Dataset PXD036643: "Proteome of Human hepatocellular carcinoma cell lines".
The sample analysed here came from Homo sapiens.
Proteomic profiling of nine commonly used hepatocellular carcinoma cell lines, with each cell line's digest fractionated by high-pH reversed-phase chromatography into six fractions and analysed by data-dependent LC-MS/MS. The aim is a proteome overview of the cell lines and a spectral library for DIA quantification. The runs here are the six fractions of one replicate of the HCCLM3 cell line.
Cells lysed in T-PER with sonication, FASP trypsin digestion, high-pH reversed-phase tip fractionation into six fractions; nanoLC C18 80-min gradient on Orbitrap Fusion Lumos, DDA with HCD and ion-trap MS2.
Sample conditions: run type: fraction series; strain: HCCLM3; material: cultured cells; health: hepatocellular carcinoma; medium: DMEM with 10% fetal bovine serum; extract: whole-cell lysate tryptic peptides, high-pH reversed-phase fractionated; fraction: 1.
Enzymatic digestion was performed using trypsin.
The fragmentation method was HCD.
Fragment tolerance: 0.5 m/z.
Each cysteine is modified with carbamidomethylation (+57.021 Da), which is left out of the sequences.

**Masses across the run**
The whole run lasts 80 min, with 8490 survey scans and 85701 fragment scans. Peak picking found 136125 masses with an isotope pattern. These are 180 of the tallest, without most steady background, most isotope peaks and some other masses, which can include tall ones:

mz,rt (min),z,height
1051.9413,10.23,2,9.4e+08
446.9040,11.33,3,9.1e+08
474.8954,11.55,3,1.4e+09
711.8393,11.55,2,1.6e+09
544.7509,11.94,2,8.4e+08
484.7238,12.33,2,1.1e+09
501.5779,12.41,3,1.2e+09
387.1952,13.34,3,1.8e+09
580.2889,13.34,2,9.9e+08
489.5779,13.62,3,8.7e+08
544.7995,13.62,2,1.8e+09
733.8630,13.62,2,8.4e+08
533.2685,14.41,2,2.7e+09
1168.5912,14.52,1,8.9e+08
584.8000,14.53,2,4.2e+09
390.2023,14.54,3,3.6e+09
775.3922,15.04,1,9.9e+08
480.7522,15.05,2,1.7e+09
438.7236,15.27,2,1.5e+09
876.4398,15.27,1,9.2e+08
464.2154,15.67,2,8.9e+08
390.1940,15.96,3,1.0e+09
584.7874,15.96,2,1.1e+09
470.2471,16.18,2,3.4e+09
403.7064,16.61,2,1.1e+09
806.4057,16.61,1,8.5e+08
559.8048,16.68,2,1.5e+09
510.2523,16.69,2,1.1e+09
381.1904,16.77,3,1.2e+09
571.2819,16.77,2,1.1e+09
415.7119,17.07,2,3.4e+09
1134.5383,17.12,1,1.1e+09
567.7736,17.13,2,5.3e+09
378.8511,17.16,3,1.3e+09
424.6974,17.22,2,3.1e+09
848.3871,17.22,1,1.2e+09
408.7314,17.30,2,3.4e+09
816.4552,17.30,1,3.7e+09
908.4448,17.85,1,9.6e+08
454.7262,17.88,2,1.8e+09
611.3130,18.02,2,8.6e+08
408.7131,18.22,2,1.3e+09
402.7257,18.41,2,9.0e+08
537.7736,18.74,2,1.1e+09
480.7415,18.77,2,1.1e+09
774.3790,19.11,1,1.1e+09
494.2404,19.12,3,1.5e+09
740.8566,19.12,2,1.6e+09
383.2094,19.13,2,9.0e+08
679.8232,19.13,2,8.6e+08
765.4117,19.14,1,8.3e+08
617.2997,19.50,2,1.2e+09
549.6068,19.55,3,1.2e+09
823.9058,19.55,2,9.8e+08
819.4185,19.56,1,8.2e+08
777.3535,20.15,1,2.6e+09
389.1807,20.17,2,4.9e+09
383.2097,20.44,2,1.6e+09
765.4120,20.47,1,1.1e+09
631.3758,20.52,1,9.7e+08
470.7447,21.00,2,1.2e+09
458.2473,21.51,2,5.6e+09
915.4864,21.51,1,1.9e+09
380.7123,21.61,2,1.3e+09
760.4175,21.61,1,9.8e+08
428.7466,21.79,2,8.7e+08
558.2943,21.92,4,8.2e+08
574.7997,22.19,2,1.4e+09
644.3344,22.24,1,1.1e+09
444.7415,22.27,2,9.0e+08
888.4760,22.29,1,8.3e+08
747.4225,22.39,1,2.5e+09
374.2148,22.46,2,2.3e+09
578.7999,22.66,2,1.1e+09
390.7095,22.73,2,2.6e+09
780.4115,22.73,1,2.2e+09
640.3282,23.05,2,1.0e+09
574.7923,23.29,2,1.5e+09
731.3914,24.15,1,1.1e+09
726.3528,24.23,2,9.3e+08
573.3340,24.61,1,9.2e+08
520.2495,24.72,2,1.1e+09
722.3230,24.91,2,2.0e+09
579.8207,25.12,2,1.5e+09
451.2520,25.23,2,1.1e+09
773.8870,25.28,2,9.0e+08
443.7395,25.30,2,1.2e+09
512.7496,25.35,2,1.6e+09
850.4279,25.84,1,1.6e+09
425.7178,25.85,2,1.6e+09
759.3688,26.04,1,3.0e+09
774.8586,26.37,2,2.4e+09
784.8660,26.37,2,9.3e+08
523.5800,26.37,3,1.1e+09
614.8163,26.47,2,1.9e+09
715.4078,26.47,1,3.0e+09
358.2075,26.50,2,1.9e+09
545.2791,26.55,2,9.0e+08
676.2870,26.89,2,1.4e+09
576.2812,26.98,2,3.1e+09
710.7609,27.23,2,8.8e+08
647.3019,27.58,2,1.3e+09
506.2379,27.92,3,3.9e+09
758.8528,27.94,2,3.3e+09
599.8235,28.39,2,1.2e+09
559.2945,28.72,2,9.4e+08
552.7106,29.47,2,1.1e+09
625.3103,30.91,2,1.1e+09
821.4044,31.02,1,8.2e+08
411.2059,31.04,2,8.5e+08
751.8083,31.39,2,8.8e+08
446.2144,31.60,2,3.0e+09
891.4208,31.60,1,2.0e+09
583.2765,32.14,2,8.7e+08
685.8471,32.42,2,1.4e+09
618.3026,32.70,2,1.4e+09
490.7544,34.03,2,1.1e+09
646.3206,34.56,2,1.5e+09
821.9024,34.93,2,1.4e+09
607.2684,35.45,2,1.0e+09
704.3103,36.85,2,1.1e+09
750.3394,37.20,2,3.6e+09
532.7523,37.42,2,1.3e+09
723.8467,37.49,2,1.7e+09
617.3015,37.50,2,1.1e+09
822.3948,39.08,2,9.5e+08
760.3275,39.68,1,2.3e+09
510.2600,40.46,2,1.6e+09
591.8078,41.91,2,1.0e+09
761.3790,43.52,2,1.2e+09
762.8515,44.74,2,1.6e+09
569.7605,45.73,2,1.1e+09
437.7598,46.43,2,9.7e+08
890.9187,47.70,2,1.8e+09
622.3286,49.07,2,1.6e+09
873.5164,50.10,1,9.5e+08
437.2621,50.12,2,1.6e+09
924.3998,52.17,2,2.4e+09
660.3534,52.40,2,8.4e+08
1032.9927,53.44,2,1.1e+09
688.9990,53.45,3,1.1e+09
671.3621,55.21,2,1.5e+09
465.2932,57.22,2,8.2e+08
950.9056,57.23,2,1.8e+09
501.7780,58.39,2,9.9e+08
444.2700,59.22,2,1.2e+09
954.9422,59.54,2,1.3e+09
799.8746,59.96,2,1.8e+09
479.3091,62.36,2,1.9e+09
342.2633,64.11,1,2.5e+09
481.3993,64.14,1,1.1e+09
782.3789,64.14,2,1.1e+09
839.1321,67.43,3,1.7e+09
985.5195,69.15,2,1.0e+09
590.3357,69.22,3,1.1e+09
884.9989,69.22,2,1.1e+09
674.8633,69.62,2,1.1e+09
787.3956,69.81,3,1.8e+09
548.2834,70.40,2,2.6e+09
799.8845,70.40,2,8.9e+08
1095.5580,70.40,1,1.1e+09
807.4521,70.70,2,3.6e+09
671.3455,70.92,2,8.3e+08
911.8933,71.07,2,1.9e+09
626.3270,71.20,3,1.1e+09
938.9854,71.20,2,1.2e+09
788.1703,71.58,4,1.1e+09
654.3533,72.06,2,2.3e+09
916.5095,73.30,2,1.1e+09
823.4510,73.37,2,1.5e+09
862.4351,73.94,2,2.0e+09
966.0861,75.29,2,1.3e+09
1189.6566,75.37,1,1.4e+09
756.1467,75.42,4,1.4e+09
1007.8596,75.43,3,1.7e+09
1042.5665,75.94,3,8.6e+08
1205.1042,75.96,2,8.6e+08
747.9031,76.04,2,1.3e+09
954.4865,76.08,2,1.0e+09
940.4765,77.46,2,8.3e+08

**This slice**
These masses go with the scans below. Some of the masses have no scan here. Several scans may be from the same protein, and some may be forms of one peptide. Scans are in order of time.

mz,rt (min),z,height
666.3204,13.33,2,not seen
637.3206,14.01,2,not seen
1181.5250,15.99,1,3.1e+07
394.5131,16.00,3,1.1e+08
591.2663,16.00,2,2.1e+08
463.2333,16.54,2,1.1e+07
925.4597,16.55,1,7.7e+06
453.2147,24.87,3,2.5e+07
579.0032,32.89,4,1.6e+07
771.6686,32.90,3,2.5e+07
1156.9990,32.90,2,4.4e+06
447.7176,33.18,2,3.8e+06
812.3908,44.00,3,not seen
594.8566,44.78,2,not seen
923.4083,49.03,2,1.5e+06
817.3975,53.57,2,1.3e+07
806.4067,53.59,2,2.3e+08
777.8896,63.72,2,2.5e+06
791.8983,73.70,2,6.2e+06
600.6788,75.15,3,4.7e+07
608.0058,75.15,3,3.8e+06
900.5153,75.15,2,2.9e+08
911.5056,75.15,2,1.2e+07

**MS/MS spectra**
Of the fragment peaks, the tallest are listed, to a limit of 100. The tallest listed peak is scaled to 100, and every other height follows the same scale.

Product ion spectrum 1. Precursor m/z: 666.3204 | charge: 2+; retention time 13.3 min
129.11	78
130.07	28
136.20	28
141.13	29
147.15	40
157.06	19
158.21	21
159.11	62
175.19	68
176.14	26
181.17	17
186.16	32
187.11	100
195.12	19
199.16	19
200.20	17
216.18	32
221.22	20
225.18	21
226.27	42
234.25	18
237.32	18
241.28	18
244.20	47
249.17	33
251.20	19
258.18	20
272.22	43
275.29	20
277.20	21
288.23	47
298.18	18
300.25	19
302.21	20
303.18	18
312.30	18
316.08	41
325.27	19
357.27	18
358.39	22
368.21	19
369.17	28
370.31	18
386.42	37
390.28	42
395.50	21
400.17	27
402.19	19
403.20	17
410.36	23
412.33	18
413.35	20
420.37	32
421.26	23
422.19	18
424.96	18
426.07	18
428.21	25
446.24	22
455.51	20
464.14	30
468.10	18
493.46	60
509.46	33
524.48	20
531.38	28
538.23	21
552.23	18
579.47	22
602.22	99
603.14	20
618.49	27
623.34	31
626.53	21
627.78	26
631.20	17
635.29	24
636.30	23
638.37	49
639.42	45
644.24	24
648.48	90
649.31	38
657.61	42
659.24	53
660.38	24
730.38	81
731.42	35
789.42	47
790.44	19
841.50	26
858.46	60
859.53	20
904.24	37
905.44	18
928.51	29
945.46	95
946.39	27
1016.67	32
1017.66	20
Annotated peaks:
129.11 → y1-H2O
147.15 → y1
159.11 → a2
187.11 → b2
244.20 → y2
288.23 → a3
298.18 → b3-H2O
316.08 → b3
369.17 → b4-H2O
400.17 → y3
446.24 → a5
531.38 → y4
602.22 → b6
603.14 → b6 13C
657.61 → prec-H2O(2+)
659.24 → y5
660.38 → y5 13C
730.38 → y6
731.42 → y6 13C
858.46 → y7
859.53 → y7 13C
945.46 → y8
946.39 → y8 13C
1016.67 → y9
1017.66 → y9 13C
Candidate sequences:
  GEEASQAQMRPK [99%]

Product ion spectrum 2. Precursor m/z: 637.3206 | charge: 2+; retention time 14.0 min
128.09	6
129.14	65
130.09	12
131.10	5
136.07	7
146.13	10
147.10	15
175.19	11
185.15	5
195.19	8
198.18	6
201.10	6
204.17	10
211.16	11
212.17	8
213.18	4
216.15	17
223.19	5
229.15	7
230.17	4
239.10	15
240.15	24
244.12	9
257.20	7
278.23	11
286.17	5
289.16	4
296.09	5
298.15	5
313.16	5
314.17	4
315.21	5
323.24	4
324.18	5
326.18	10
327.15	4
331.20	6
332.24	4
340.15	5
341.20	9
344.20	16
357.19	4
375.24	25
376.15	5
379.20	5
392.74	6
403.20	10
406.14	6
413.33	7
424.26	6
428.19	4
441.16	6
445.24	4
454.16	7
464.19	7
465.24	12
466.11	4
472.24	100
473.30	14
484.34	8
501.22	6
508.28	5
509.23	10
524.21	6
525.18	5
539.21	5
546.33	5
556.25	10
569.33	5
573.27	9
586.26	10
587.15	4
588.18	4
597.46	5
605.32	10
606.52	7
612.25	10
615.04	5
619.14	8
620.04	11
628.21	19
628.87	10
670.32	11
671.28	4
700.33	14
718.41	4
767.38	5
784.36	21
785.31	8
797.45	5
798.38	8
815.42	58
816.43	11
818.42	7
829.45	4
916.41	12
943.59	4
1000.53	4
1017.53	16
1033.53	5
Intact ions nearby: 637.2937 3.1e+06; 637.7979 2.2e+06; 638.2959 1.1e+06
Annotated peaks:
129.14 → y1-H2O
147.10 → y1
204.17 → y2
216.15 → a3
244.12 → b3
313.16 → b4-H2O
315.21 → y3-NH3
331.20 → b4
403.20 → y4
441.16 → b5-H2O
472.24 → y9(2+)
501.22 → y5-NH3
539.21 → b6-NH3
556.25 → b6
605.32 → y6
628.21 → prec-H2O(2+)
700.33 → y7-H2O
718.41 → y7
797.45 → y8-H2O
798.38 → y8-NH3
815.42 → y8
816.43 → y8 13C
943.59 → y9
Candidate sequences:
  GDASKPLSDAQGK [98%]

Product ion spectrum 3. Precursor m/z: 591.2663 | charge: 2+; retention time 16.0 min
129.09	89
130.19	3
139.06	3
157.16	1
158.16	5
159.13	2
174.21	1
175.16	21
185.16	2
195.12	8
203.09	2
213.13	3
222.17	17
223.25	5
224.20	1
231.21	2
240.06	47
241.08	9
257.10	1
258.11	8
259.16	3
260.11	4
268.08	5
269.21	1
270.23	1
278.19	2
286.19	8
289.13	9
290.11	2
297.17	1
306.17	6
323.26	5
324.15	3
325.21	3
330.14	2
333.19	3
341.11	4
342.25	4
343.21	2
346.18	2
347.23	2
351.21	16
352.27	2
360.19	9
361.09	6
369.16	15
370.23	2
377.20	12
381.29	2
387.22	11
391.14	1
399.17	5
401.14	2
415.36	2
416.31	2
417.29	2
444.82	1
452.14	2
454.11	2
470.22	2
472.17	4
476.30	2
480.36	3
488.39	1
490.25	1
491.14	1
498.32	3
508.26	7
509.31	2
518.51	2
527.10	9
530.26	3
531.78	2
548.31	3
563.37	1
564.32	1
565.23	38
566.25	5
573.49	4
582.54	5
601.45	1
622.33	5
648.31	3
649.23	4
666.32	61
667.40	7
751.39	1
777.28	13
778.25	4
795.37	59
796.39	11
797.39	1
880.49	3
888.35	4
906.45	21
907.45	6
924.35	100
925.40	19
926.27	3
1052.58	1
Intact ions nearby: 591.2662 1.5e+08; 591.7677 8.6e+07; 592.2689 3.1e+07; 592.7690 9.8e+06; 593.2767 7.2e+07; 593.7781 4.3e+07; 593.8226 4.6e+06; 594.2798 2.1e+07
Annotated peaks:
158.16 → y1-NH3
175.16 → y1
240.06 → b2-H2O
258.11 → b2
289.13 → y2-NH3
306.17 → y2
360.19 → y3-NH3
369.16 → b3-H2O
377.20 → y3
387.22 → b3
498.32 → b4-H2O
508.26 → y4
509.31 → y4 13C
527.10 → y9(2+)
548.31 → y5-NH3
565.23 → y5
566.25 → y5 13C
648.31 → y6-H2O
649.23 → y6-NH3
666.32 → y6
667.40 → y6 13C
777.28 → y7-H2O or a7
795.37 → y7
796.39 → y7 13C
906.45 → y8-H2O
924.35 → y8
925.40 → y8 13C
Candidate sequences:
  EKEETGMAMR [99%]

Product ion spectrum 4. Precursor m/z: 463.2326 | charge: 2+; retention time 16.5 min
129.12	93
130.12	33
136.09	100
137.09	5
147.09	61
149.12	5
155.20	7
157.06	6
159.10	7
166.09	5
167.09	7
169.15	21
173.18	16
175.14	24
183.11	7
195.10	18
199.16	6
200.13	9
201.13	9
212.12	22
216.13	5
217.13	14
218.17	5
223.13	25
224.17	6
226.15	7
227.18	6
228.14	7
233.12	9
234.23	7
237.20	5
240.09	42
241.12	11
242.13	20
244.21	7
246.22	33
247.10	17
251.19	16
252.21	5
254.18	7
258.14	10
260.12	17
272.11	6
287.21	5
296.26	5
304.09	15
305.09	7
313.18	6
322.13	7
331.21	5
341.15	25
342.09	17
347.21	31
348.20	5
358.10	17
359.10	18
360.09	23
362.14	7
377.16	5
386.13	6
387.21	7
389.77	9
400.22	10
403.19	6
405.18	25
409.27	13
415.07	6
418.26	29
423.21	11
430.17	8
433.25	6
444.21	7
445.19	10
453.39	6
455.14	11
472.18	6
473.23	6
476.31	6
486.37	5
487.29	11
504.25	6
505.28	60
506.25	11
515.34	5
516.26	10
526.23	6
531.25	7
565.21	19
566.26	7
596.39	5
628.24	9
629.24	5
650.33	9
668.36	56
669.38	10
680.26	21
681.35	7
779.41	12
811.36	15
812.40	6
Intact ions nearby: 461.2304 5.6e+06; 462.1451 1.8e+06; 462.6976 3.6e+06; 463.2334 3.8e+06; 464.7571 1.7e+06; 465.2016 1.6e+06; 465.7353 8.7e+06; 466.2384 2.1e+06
Annotated peaks:
129.12 → y1-H2O
136.09 → imm(Y)
147.09 → y1
228.14 → y2-H2O
240.09 → b2-H2O
246.22 → y2
258.14 → b2
347.21 → y3
400.22 → y4-H2O
403.19 → b3-H2O
418.26 → y4
487.29 → y5-H2O
505.28 → y5
506.25 → y5 13C
650.33 → y6-H2O
668.36 → y6
669.38 → y6 13C
680.26 → b6
681.35 → b6 13C
779.41 → b7 or y7-NH3
Candidate sequences:
  EQYSATVK [99%]

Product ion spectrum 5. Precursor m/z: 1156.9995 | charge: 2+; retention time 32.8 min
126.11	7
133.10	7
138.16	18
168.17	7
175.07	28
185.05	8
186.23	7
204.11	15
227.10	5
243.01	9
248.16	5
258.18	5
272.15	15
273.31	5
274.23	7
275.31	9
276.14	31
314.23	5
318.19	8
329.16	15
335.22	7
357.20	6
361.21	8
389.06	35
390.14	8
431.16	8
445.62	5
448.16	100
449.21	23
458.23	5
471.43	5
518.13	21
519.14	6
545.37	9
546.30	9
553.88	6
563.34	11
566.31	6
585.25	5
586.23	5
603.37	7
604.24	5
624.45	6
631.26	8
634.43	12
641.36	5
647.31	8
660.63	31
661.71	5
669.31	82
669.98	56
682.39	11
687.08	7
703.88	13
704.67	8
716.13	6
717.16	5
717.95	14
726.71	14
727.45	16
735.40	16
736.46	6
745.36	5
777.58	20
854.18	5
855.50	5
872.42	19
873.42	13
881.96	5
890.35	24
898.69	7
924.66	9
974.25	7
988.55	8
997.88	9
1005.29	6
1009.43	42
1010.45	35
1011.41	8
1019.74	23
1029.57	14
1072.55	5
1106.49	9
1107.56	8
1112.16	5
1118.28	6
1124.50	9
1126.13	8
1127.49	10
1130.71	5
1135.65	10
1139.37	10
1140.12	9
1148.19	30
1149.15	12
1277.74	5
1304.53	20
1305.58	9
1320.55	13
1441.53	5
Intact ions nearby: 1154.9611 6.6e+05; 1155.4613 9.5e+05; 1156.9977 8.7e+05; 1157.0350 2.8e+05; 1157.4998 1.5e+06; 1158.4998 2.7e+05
Annotated peaks:
133.10 → a1
175.07 → y1
248.16 → a2
276.14 → b2
318.19 → y2-NH3
335.22 → y2
361.21 → a3
389.06 → b3
390.14 → b3 13C
431.16 → y3-NH3
448.16 → y3
449.21 → y3 13C
518.13 → b4
519.14 → b4 13C
546.30 → y4-NH3
563.34 → y4
603.37 → a5
631.26 → b5
669.31 → y11(2+)
717.95 → y12-H2O(2+)
726.71 → y12(2+)
735.40 → y6
736.46 → y6 13C
777.58 → y13(2+)
872.42 → y7
873.42 → y7 13C
1009.43 → y8
1010.45 → y8 13C
1019.74 → y17(2+)
1106.49 → y9-H2O
1107.56 → y9-H2O 13C
1124.50 → y9
1148.19 → prec-H2O(2+)
1304.53 → b11
1305.58 → b11 13C
1320.55 → y11-NH3
1441.53 → b12
Candidate sequences:
  CDLELETN[Deamidated]GRDHHTADLCR [90%]

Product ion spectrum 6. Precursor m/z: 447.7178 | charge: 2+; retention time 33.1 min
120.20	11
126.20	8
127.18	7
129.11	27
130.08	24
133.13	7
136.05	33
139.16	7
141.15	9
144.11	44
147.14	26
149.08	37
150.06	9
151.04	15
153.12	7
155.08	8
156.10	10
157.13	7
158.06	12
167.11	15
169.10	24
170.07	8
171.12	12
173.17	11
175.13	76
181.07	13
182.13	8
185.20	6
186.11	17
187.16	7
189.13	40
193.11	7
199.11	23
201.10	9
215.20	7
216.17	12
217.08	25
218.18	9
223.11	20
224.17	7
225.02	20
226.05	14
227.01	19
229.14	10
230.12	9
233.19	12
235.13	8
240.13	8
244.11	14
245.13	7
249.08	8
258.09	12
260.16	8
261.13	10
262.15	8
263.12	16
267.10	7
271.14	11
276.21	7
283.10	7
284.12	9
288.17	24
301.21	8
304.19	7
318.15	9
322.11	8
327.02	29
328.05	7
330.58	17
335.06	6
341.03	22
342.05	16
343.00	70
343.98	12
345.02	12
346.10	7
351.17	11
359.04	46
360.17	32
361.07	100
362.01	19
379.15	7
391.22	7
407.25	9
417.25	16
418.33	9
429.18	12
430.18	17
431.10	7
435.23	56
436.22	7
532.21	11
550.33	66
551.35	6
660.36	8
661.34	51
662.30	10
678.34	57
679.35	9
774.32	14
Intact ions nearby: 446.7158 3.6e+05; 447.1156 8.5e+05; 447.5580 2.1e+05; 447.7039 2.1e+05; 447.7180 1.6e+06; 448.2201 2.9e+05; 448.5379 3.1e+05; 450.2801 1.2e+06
Annotated peaks:
120.20 → imm(F)
158.06 → y1-NH3
175.13 → y1
189.13 → a2
199.11 → b2-H2O
217.08 → b2
271.14 → y2-NH3
288.17 → y2
345.02 → b3
417.25 → y3-H2O
435.23 → y3
436.22 → y3 13C
550.33 → y4
551.35 → y4 13C
660.36 → y5-H2O
678.34 → y5
679.35 → y5 13C
Candidate sequences:
  DTQDFIR [98%]

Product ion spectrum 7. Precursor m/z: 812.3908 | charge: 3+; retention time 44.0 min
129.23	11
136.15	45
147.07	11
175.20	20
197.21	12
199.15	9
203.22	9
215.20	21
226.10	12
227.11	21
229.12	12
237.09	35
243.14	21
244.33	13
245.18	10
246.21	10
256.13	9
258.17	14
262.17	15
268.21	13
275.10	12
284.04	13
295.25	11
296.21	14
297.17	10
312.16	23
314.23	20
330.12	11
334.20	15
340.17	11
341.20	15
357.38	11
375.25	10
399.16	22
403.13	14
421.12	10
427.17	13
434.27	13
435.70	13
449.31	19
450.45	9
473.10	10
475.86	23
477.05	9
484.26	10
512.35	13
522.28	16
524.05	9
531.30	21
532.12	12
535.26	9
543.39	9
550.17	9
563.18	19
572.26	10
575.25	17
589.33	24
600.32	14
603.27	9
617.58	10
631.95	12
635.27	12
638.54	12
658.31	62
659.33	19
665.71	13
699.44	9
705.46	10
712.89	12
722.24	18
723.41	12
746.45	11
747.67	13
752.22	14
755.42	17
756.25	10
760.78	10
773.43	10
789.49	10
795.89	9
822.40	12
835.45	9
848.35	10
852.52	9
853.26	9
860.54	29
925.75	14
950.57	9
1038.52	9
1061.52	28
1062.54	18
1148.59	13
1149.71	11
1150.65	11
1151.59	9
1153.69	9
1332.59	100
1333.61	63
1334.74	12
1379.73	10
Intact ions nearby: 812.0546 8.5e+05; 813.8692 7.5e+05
Annotated peaks:
175.20 → y1
226.10 → b2-H2O
227.11 → b2-NH3
237.09 → b4(2+)
522.28 → y4
543.39 → b5
658.31 → b6
659.33 → b6 13C
747.67 → y13(2+)
755.42 → b7 or b13(2+)
1038.52 → y9
1153.69 → y20(2+)
Candidate sequences:
  QDVEADPWGNQRISGVCIHPR as its M+1 isotope [90%]
  Q[Deamidated]DVEADPWGNQRISGVCIHPR [5%]
Either deamidation, or the instrument picked a heavier isotope.

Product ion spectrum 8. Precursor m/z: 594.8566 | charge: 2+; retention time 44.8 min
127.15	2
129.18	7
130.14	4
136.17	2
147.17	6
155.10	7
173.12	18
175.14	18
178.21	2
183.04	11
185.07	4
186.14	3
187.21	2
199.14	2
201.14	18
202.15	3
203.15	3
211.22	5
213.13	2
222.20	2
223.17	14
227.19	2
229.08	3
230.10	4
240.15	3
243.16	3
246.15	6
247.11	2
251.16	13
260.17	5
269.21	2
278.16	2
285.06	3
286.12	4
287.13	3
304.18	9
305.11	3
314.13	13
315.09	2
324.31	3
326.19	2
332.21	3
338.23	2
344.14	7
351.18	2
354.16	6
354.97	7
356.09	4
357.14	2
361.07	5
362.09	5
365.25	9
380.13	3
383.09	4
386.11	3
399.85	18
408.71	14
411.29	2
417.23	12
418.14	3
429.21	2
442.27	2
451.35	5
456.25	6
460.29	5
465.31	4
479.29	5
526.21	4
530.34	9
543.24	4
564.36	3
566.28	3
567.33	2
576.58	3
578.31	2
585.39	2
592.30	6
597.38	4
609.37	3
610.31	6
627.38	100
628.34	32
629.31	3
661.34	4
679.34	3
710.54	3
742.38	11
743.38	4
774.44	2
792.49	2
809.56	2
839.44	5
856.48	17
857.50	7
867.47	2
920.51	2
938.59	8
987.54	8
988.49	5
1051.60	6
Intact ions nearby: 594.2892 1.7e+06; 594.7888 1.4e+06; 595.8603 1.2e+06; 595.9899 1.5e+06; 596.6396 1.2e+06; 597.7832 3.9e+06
Annotated peaks:
147.17 → y1
223.17 → a2
243.16 → y2-NH3
251.16 → b2
260.17 → y2
365.25 → b6(2+)
380.13 → b3
399.85 → b7-H2O(2+)
408.71 → b7(2+)
442.27 → y4-H2O
451.35 → a4
460.29 → y4
479.29 → b4
592.30 → b5
597.38 → y5
710.54 → y6
809.56 → y7
920.51 → y8-H2O
938.59 → y8
1051.60 → y9
Candidate sequences:
  HLEVLHSLLK [99%]

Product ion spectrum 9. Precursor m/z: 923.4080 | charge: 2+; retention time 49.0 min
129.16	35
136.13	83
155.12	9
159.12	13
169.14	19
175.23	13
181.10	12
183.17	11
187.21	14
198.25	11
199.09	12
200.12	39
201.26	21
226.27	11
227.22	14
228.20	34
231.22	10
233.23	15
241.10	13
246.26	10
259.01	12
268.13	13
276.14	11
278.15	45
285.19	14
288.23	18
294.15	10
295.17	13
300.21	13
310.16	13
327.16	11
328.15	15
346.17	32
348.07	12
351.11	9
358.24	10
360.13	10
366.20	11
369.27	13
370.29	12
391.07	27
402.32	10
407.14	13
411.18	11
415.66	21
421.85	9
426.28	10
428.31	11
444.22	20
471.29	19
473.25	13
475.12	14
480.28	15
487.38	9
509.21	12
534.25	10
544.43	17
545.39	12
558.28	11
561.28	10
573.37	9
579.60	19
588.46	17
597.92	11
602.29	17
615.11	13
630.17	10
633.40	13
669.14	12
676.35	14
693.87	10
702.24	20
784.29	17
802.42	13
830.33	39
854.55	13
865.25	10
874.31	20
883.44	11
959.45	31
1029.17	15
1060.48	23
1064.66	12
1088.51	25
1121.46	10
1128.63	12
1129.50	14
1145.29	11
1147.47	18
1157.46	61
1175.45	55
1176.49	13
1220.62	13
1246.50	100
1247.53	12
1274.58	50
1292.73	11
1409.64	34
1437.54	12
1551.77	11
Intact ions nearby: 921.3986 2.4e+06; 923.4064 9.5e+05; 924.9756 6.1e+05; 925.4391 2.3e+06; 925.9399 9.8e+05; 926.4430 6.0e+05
Annotated peaks:
136.13 → imm(Y)
159.12 → b2
288.23 → b3
295.17 → y2
426.28 → b4-H2O
444.22 → b4
573.37 → b5
702.24 → b6
830.33 → b7
959.45 → b8
1060.48 → a9
1088.51 → b9
1157.46 → b10-H2O
1175.45 → b10
1176.49 → b10 13C
1274.58 → b11
1409.64 → a12
1437.54 → b12
1551.77 → b13
Candidate sequences:
  SAEREEQEESVYNLY [99%]

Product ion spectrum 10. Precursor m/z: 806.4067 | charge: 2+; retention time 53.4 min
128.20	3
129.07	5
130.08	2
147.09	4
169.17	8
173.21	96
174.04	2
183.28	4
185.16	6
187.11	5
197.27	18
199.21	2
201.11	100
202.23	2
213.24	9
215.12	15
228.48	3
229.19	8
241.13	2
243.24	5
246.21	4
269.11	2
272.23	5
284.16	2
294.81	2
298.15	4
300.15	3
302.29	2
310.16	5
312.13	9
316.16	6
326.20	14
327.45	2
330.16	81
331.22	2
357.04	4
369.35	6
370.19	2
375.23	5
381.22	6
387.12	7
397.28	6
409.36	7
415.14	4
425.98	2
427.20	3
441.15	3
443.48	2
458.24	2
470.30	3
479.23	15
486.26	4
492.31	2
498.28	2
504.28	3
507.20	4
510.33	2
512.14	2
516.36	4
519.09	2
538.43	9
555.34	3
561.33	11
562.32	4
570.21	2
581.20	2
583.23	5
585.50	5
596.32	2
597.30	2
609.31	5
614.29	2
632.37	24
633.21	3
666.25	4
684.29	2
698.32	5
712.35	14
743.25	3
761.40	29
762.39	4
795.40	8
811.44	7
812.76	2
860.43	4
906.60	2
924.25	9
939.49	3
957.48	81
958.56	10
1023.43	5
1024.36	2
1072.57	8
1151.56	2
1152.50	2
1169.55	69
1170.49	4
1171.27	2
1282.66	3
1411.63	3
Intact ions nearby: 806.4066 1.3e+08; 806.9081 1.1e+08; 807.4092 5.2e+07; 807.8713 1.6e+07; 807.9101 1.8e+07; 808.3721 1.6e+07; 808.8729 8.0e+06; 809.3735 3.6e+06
Annotated peaks:
129.07 → y1-H2O
147.09 → y1
173.21 → a2
201.11 → b2
229.19 → y2-NH3
246.21 → y2
302.29 → a3
312.13 → b3-H2O
330.16 → b3
375.23 → y3
381.22 → y7(2+)
479.23 → y9(2+)
486.26 → y4-H2O
504.28 → y4
561.33 → y5
562.32 → y5 13C
632.37 → y6
633.21 → y6 13C
761.40 → y7
762.39 → y7 13C
860.43 → y8
939.49 → y9-H2O
957.48 → y9
958.56 → y9 13C
1072.57 → y10
1151.56 → y11-H2O
1152.50 → y11-NH3
1169.55 → y11
1170.49 → y11 13C
1282.66 → y12
1411.63 → y13
Candidate sequences:
  TVEIPDPVEAGEEVK [99%]

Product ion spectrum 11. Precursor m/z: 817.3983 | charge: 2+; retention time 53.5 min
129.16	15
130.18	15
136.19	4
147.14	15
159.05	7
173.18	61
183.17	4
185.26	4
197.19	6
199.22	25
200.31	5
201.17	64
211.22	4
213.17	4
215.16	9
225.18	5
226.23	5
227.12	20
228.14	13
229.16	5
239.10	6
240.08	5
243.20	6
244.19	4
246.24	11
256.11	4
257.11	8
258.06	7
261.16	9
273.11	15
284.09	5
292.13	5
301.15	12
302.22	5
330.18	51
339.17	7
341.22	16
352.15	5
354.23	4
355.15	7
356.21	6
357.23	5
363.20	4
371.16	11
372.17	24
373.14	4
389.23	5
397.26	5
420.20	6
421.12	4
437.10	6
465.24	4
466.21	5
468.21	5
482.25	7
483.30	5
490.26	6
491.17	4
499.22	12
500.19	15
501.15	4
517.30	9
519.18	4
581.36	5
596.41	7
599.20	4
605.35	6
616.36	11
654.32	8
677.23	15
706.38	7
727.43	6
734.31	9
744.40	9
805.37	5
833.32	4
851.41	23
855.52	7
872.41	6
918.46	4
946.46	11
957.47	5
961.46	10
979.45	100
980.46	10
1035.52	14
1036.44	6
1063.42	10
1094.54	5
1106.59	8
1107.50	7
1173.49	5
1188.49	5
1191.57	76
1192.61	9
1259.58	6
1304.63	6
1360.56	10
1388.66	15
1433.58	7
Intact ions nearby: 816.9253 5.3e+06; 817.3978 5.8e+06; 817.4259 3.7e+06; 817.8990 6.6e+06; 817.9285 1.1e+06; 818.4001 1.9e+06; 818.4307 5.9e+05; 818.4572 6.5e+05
Annotated peaks: no assignments
Candidate sequences: none found

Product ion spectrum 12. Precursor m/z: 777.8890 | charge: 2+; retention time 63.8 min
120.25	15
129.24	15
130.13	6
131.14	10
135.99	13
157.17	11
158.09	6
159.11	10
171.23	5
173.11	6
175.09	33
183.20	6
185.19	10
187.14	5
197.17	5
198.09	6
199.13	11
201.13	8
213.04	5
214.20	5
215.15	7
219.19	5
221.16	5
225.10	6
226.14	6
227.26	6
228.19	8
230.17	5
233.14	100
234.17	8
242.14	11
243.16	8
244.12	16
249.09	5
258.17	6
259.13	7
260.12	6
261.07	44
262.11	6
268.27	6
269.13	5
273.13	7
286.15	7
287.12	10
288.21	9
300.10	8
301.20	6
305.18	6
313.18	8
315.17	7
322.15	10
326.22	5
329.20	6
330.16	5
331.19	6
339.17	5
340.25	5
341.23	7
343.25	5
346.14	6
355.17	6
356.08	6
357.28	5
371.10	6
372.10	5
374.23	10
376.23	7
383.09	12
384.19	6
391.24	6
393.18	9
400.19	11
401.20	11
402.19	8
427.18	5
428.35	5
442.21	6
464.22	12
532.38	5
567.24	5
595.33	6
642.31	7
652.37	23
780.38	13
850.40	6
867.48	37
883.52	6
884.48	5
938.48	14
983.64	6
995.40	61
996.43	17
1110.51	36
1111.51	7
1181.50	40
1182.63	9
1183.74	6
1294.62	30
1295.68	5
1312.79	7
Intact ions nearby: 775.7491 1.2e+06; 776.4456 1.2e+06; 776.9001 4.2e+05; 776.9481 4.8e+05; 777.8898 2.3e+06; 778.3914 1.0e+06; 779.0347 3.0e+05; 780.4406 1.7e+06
Annotated peaks:
157.17 → y1-H2O
175.09 → y1
233.14 → a2
244.12 → b2-NH3
261.07 → b2
305.18 → y2-NH3
322.15 → y2
374.23 → b3
376.23 → y3-NH3
393.18 → y3
427.18 → b4-H2O
464.22 → y4
532.38 → a5
595.33 → y5
652.37 → y6
780.38 → y7
850.40 → y8-NH3
867.48 → y8
938.48 → y9
995.40 → y10
996.43 → y10 13C
1110.51 → y11
1111.51 → y11 13C
1181.50 → y12
1182.63 → y12 13C
1294.62 → y13
1295.68 → y13 13C
Candidate sequences:
  FILADGASQGMAAFR [99%]

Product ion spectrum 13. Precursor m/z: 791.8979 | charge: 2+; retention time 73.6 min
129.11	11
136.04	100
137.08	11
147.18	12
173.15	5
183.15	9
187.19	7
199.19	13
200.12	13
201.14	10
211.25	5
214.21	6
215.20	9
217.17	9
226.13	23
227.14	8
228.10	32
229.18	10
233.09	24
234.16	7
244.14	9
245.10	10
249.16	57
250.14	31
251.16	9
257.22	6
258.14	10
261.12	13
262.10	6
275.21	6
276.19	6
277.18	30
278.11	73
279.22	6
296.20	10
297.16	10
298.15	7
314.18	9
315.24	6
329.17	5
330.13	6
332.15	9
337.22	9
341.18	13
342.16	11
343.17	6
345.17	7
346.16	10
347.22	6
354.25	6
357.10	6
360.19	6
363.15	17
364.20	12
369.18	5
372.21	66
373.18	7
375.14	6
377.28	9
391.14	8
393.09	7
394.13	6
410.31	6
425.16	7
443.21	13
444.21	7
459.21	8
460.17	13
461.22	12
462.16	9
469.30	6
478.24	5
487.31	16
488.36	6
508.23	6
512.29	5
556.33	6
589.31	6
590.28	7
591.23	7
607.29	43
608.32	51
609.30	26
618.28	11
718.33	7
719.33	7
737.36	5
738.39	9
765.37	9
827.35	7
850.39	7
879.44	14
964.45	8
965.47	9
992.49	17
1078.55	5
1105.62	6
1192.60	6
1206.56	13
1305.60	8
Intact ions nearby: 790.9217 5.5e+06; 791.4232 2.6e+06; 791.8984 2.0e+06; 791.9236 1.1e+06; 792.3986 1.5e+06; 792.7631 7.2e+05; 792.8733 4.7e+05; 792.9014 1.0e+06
Annotated peaks:
129.11 → y1-H2O
147.18 → y1
257.22 → y2-H2O
258.14 → y2-NH3
261.12 → b2-NH3
275.21 → y2
278.11 → b2
354.25 → y3-H2O
360.19 → b3-NH3
372.21 → y3
373.18 → y3 13C
377.28 → b3
460.17 → b4-H2O
469.30 → y4-H2O
478.24 → b4
487.31 → y4
488.36 → y4 13C
591.23 → b5
618.28 → y5
765.37 → y6
879.44 → y7
965.47 → b8
992.49 → y8
1078.55 → b9-H2O
1105.62 → y9
1206.56 → y10
1305.60 → y11
Candidate sequences:
  YNVTLLNFMDPQK [99%]

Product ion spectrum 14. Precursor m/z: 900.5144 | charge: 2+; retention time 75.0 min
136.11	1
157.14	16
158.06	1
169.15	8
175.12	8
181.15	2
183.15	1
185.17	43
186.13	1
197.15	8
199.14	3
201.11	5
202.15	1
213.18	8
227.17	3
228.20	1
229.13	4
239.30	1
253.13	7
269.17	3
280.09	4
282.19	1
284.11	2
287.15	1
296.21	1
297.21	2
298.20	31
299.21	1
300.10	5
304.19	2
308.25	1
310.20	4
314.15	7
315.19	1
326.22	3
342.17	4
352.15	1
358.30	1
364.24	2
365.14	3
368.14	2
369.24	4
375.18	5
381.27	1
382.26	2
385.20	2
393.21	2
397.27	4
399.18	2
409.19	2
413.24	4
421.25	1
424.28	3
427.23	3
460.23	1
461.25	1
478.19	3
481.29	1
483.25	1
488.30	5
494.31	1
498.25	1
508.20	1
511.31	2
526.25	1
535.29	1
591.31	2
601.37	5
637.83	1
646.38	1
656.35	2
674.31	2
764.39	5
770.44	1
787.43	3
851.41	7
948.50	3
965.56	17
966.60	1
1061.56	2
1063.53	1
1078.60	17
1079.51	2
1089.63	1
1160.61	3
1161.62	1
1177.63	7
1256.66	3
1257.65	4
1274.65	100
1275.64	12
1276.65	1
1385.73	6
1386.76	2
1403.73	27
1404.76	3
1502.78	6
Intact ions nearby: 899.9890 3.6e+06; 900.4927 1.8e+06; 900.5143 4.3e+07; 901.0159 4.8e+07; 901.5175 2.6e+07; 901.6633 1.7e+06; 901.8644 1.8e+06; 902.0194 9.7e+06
Annotated peaks:
157.14 → a2 or y1-H2O
175.12 → y1
185.17 → b2
280.09 → b3-H2O
298.20 → b3
369.24 → a4
375.18 → y3
397.27 → b4
488.30 → y4
601.37 → y5
764.39 → y6
851.41 → y7
948.50 → y8-NH3
965.56 → y8
966.60 → y8 13C
1078.60 → y9
1079.51 → y9 13C
1160.61 → y10-NH3
1161.62 → y10-NH3 13C
1177.63 → y10
1256.66 → y11-H2O
1257.65 → y11-NH3
1274.65 → y11
1275.64 → y11 13C
1385.73 → y12-H2O
1403.73 → y12
1404.76 → y12 13C
1502.78 → y13
Candidate sequences:
  ALLVEPVINSYLLAER [99%]

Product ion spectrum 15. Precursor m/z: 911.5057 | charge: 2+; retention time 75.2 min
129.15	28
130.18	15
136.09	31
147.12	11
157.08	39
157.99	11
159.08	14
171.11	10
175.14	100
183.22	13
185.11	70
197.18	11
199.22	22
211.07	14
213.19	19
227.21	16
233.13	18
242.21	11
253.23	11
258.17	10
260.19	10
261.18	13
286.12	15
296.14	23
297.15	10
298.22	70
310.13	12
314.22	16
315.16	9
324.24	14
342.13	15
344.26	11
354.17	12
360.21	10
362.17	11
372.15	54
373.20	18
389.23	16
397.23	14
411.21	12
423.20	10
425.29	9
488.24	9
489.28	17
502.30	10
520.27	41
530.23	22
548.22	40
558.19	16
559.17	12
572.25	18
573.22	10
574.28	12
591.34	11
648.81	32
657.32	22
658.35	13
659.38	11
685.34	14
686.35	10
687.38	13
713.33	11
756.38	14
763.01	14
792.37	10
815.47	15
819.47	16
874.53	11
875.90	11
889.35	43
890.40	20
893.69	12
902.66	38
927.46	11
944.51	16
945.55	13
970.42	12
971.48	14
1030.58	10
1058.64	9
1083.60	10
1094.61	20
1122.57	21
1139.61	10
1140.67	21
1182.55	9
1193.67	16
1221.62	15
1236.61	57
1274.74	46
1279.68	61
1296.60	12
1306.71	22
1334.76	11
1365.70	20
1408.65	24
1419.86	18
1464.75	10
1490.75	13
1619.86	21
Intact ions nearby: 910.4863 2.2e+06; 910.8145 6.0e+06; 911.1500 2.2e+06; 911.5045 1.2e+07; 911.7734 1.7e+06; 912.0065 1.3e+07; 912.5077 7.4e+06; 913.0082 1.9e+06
Against scan 14, the neutral mass is about 21.98 Da heavier. The peaks in common include that scan's b2, b3, b4, y1, y4 and y11.
Annotated peaks:
136.09 → imm(Y)
157.08 → a2 or y1-H2O
175.14 → y1
185.11 → b2
286.12 → y2-H2O
298.22 → b3
397.23 → b4
488.24 → y4
520.27 → a5
530.23 → b5-H2O
548.22 → b5
713.33 → y12(2+)
763.01 → y13(2+)
819.47 → y14(2+)
902.66 → prec-H2O(2+)
971.48 → b9
1030.58 → a10
1058.64 → b10
1193.67 → a11
1221.62 → b11
1274.74 → y11
1306.71 → a12
1334.76 → b12
1419.86 → a13
1619.86 → y14-H2O or a15
Candidate sequences:
  ALLVEPVINSYLLAER plus a sodium ion in place of a proton (+21.982 Da), site not determined [90%]

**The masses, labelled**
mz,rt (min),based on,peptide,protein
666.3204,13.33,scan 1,GEEASQAQMRPK,DST
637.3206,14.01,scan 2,GDASKPLSDAQGK,ZNF830
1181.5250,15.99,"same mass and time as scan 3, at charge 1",EKEETGMAMR,TGM2
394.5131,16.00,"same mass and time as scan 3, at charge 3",EKEETGMAMR,TGM2
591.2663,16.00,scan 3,EKEETGMAMR,TGM2
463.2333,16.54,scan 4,EQYSATVK,DST
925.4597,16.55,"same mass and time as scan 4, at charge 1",EQYSATVK,DST
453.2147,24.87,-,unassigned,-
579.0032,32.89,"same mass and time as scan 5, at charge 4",CDLELETN[Deamidated]GRDHHTADLCR,TGM2
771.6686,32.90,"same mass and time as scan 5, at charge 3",CDLELETN[Deamidated]GRDHHTADLCR,TGM2
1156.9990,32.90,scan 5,CDLELETN[Deamidated]GRDHHTADLCR,TGM2
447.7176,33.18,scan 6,DTQDFIR,DST
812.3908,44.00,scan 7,QDVEADPWGNQRISGVCIHPR as its M+1 isotope,MMACHC
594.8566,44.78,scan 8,HLEVLHSLLK,DST
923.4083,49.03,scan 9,SAEREEQEESVYNLY,DST
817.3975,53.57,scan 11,unassigned,-
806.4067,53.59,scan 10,TVEIPDPVEAGEEVK,TGM2
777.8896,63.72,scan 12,FILADGASQGMAAFR,DST
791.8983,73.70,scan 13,YNVTLLNFMDPQK,FTO
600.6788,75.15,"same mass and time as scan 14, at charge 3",ALLVEPVINSYLLAER,TGM2
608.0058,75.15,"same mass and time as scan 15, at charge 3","ALLVEPVINSYLLAER plus a sodium ion in place of a proton (+21.982 Da), site not determined",TGM2
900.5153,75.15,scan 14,ALLVEPVINSYLLAER,TGM2
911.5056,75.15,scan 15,ALLVEPVINSYLLAER + a sodium ion in place of a proton (+21.982 Da) (site open),TGM2

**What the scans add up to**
- Scans 1, 4, 6, 8, 9 and 12: 6 peptides of Dystonin (DST, Q03001). These scans cover residues 1054-1068, 1356-1363, 4319-4328, 5752-5763, 6176-6182 and 7388-7402 of its 7570 residues.
- Scans 3, 5, 10, 14 and 15: 4 peptides of Protein-glutamine gamma-glutamyltransferase 2 (TGM2, P21980). These scans cover residues 10-28, 467-476, 565-580 and 635-649 of its 687 residues.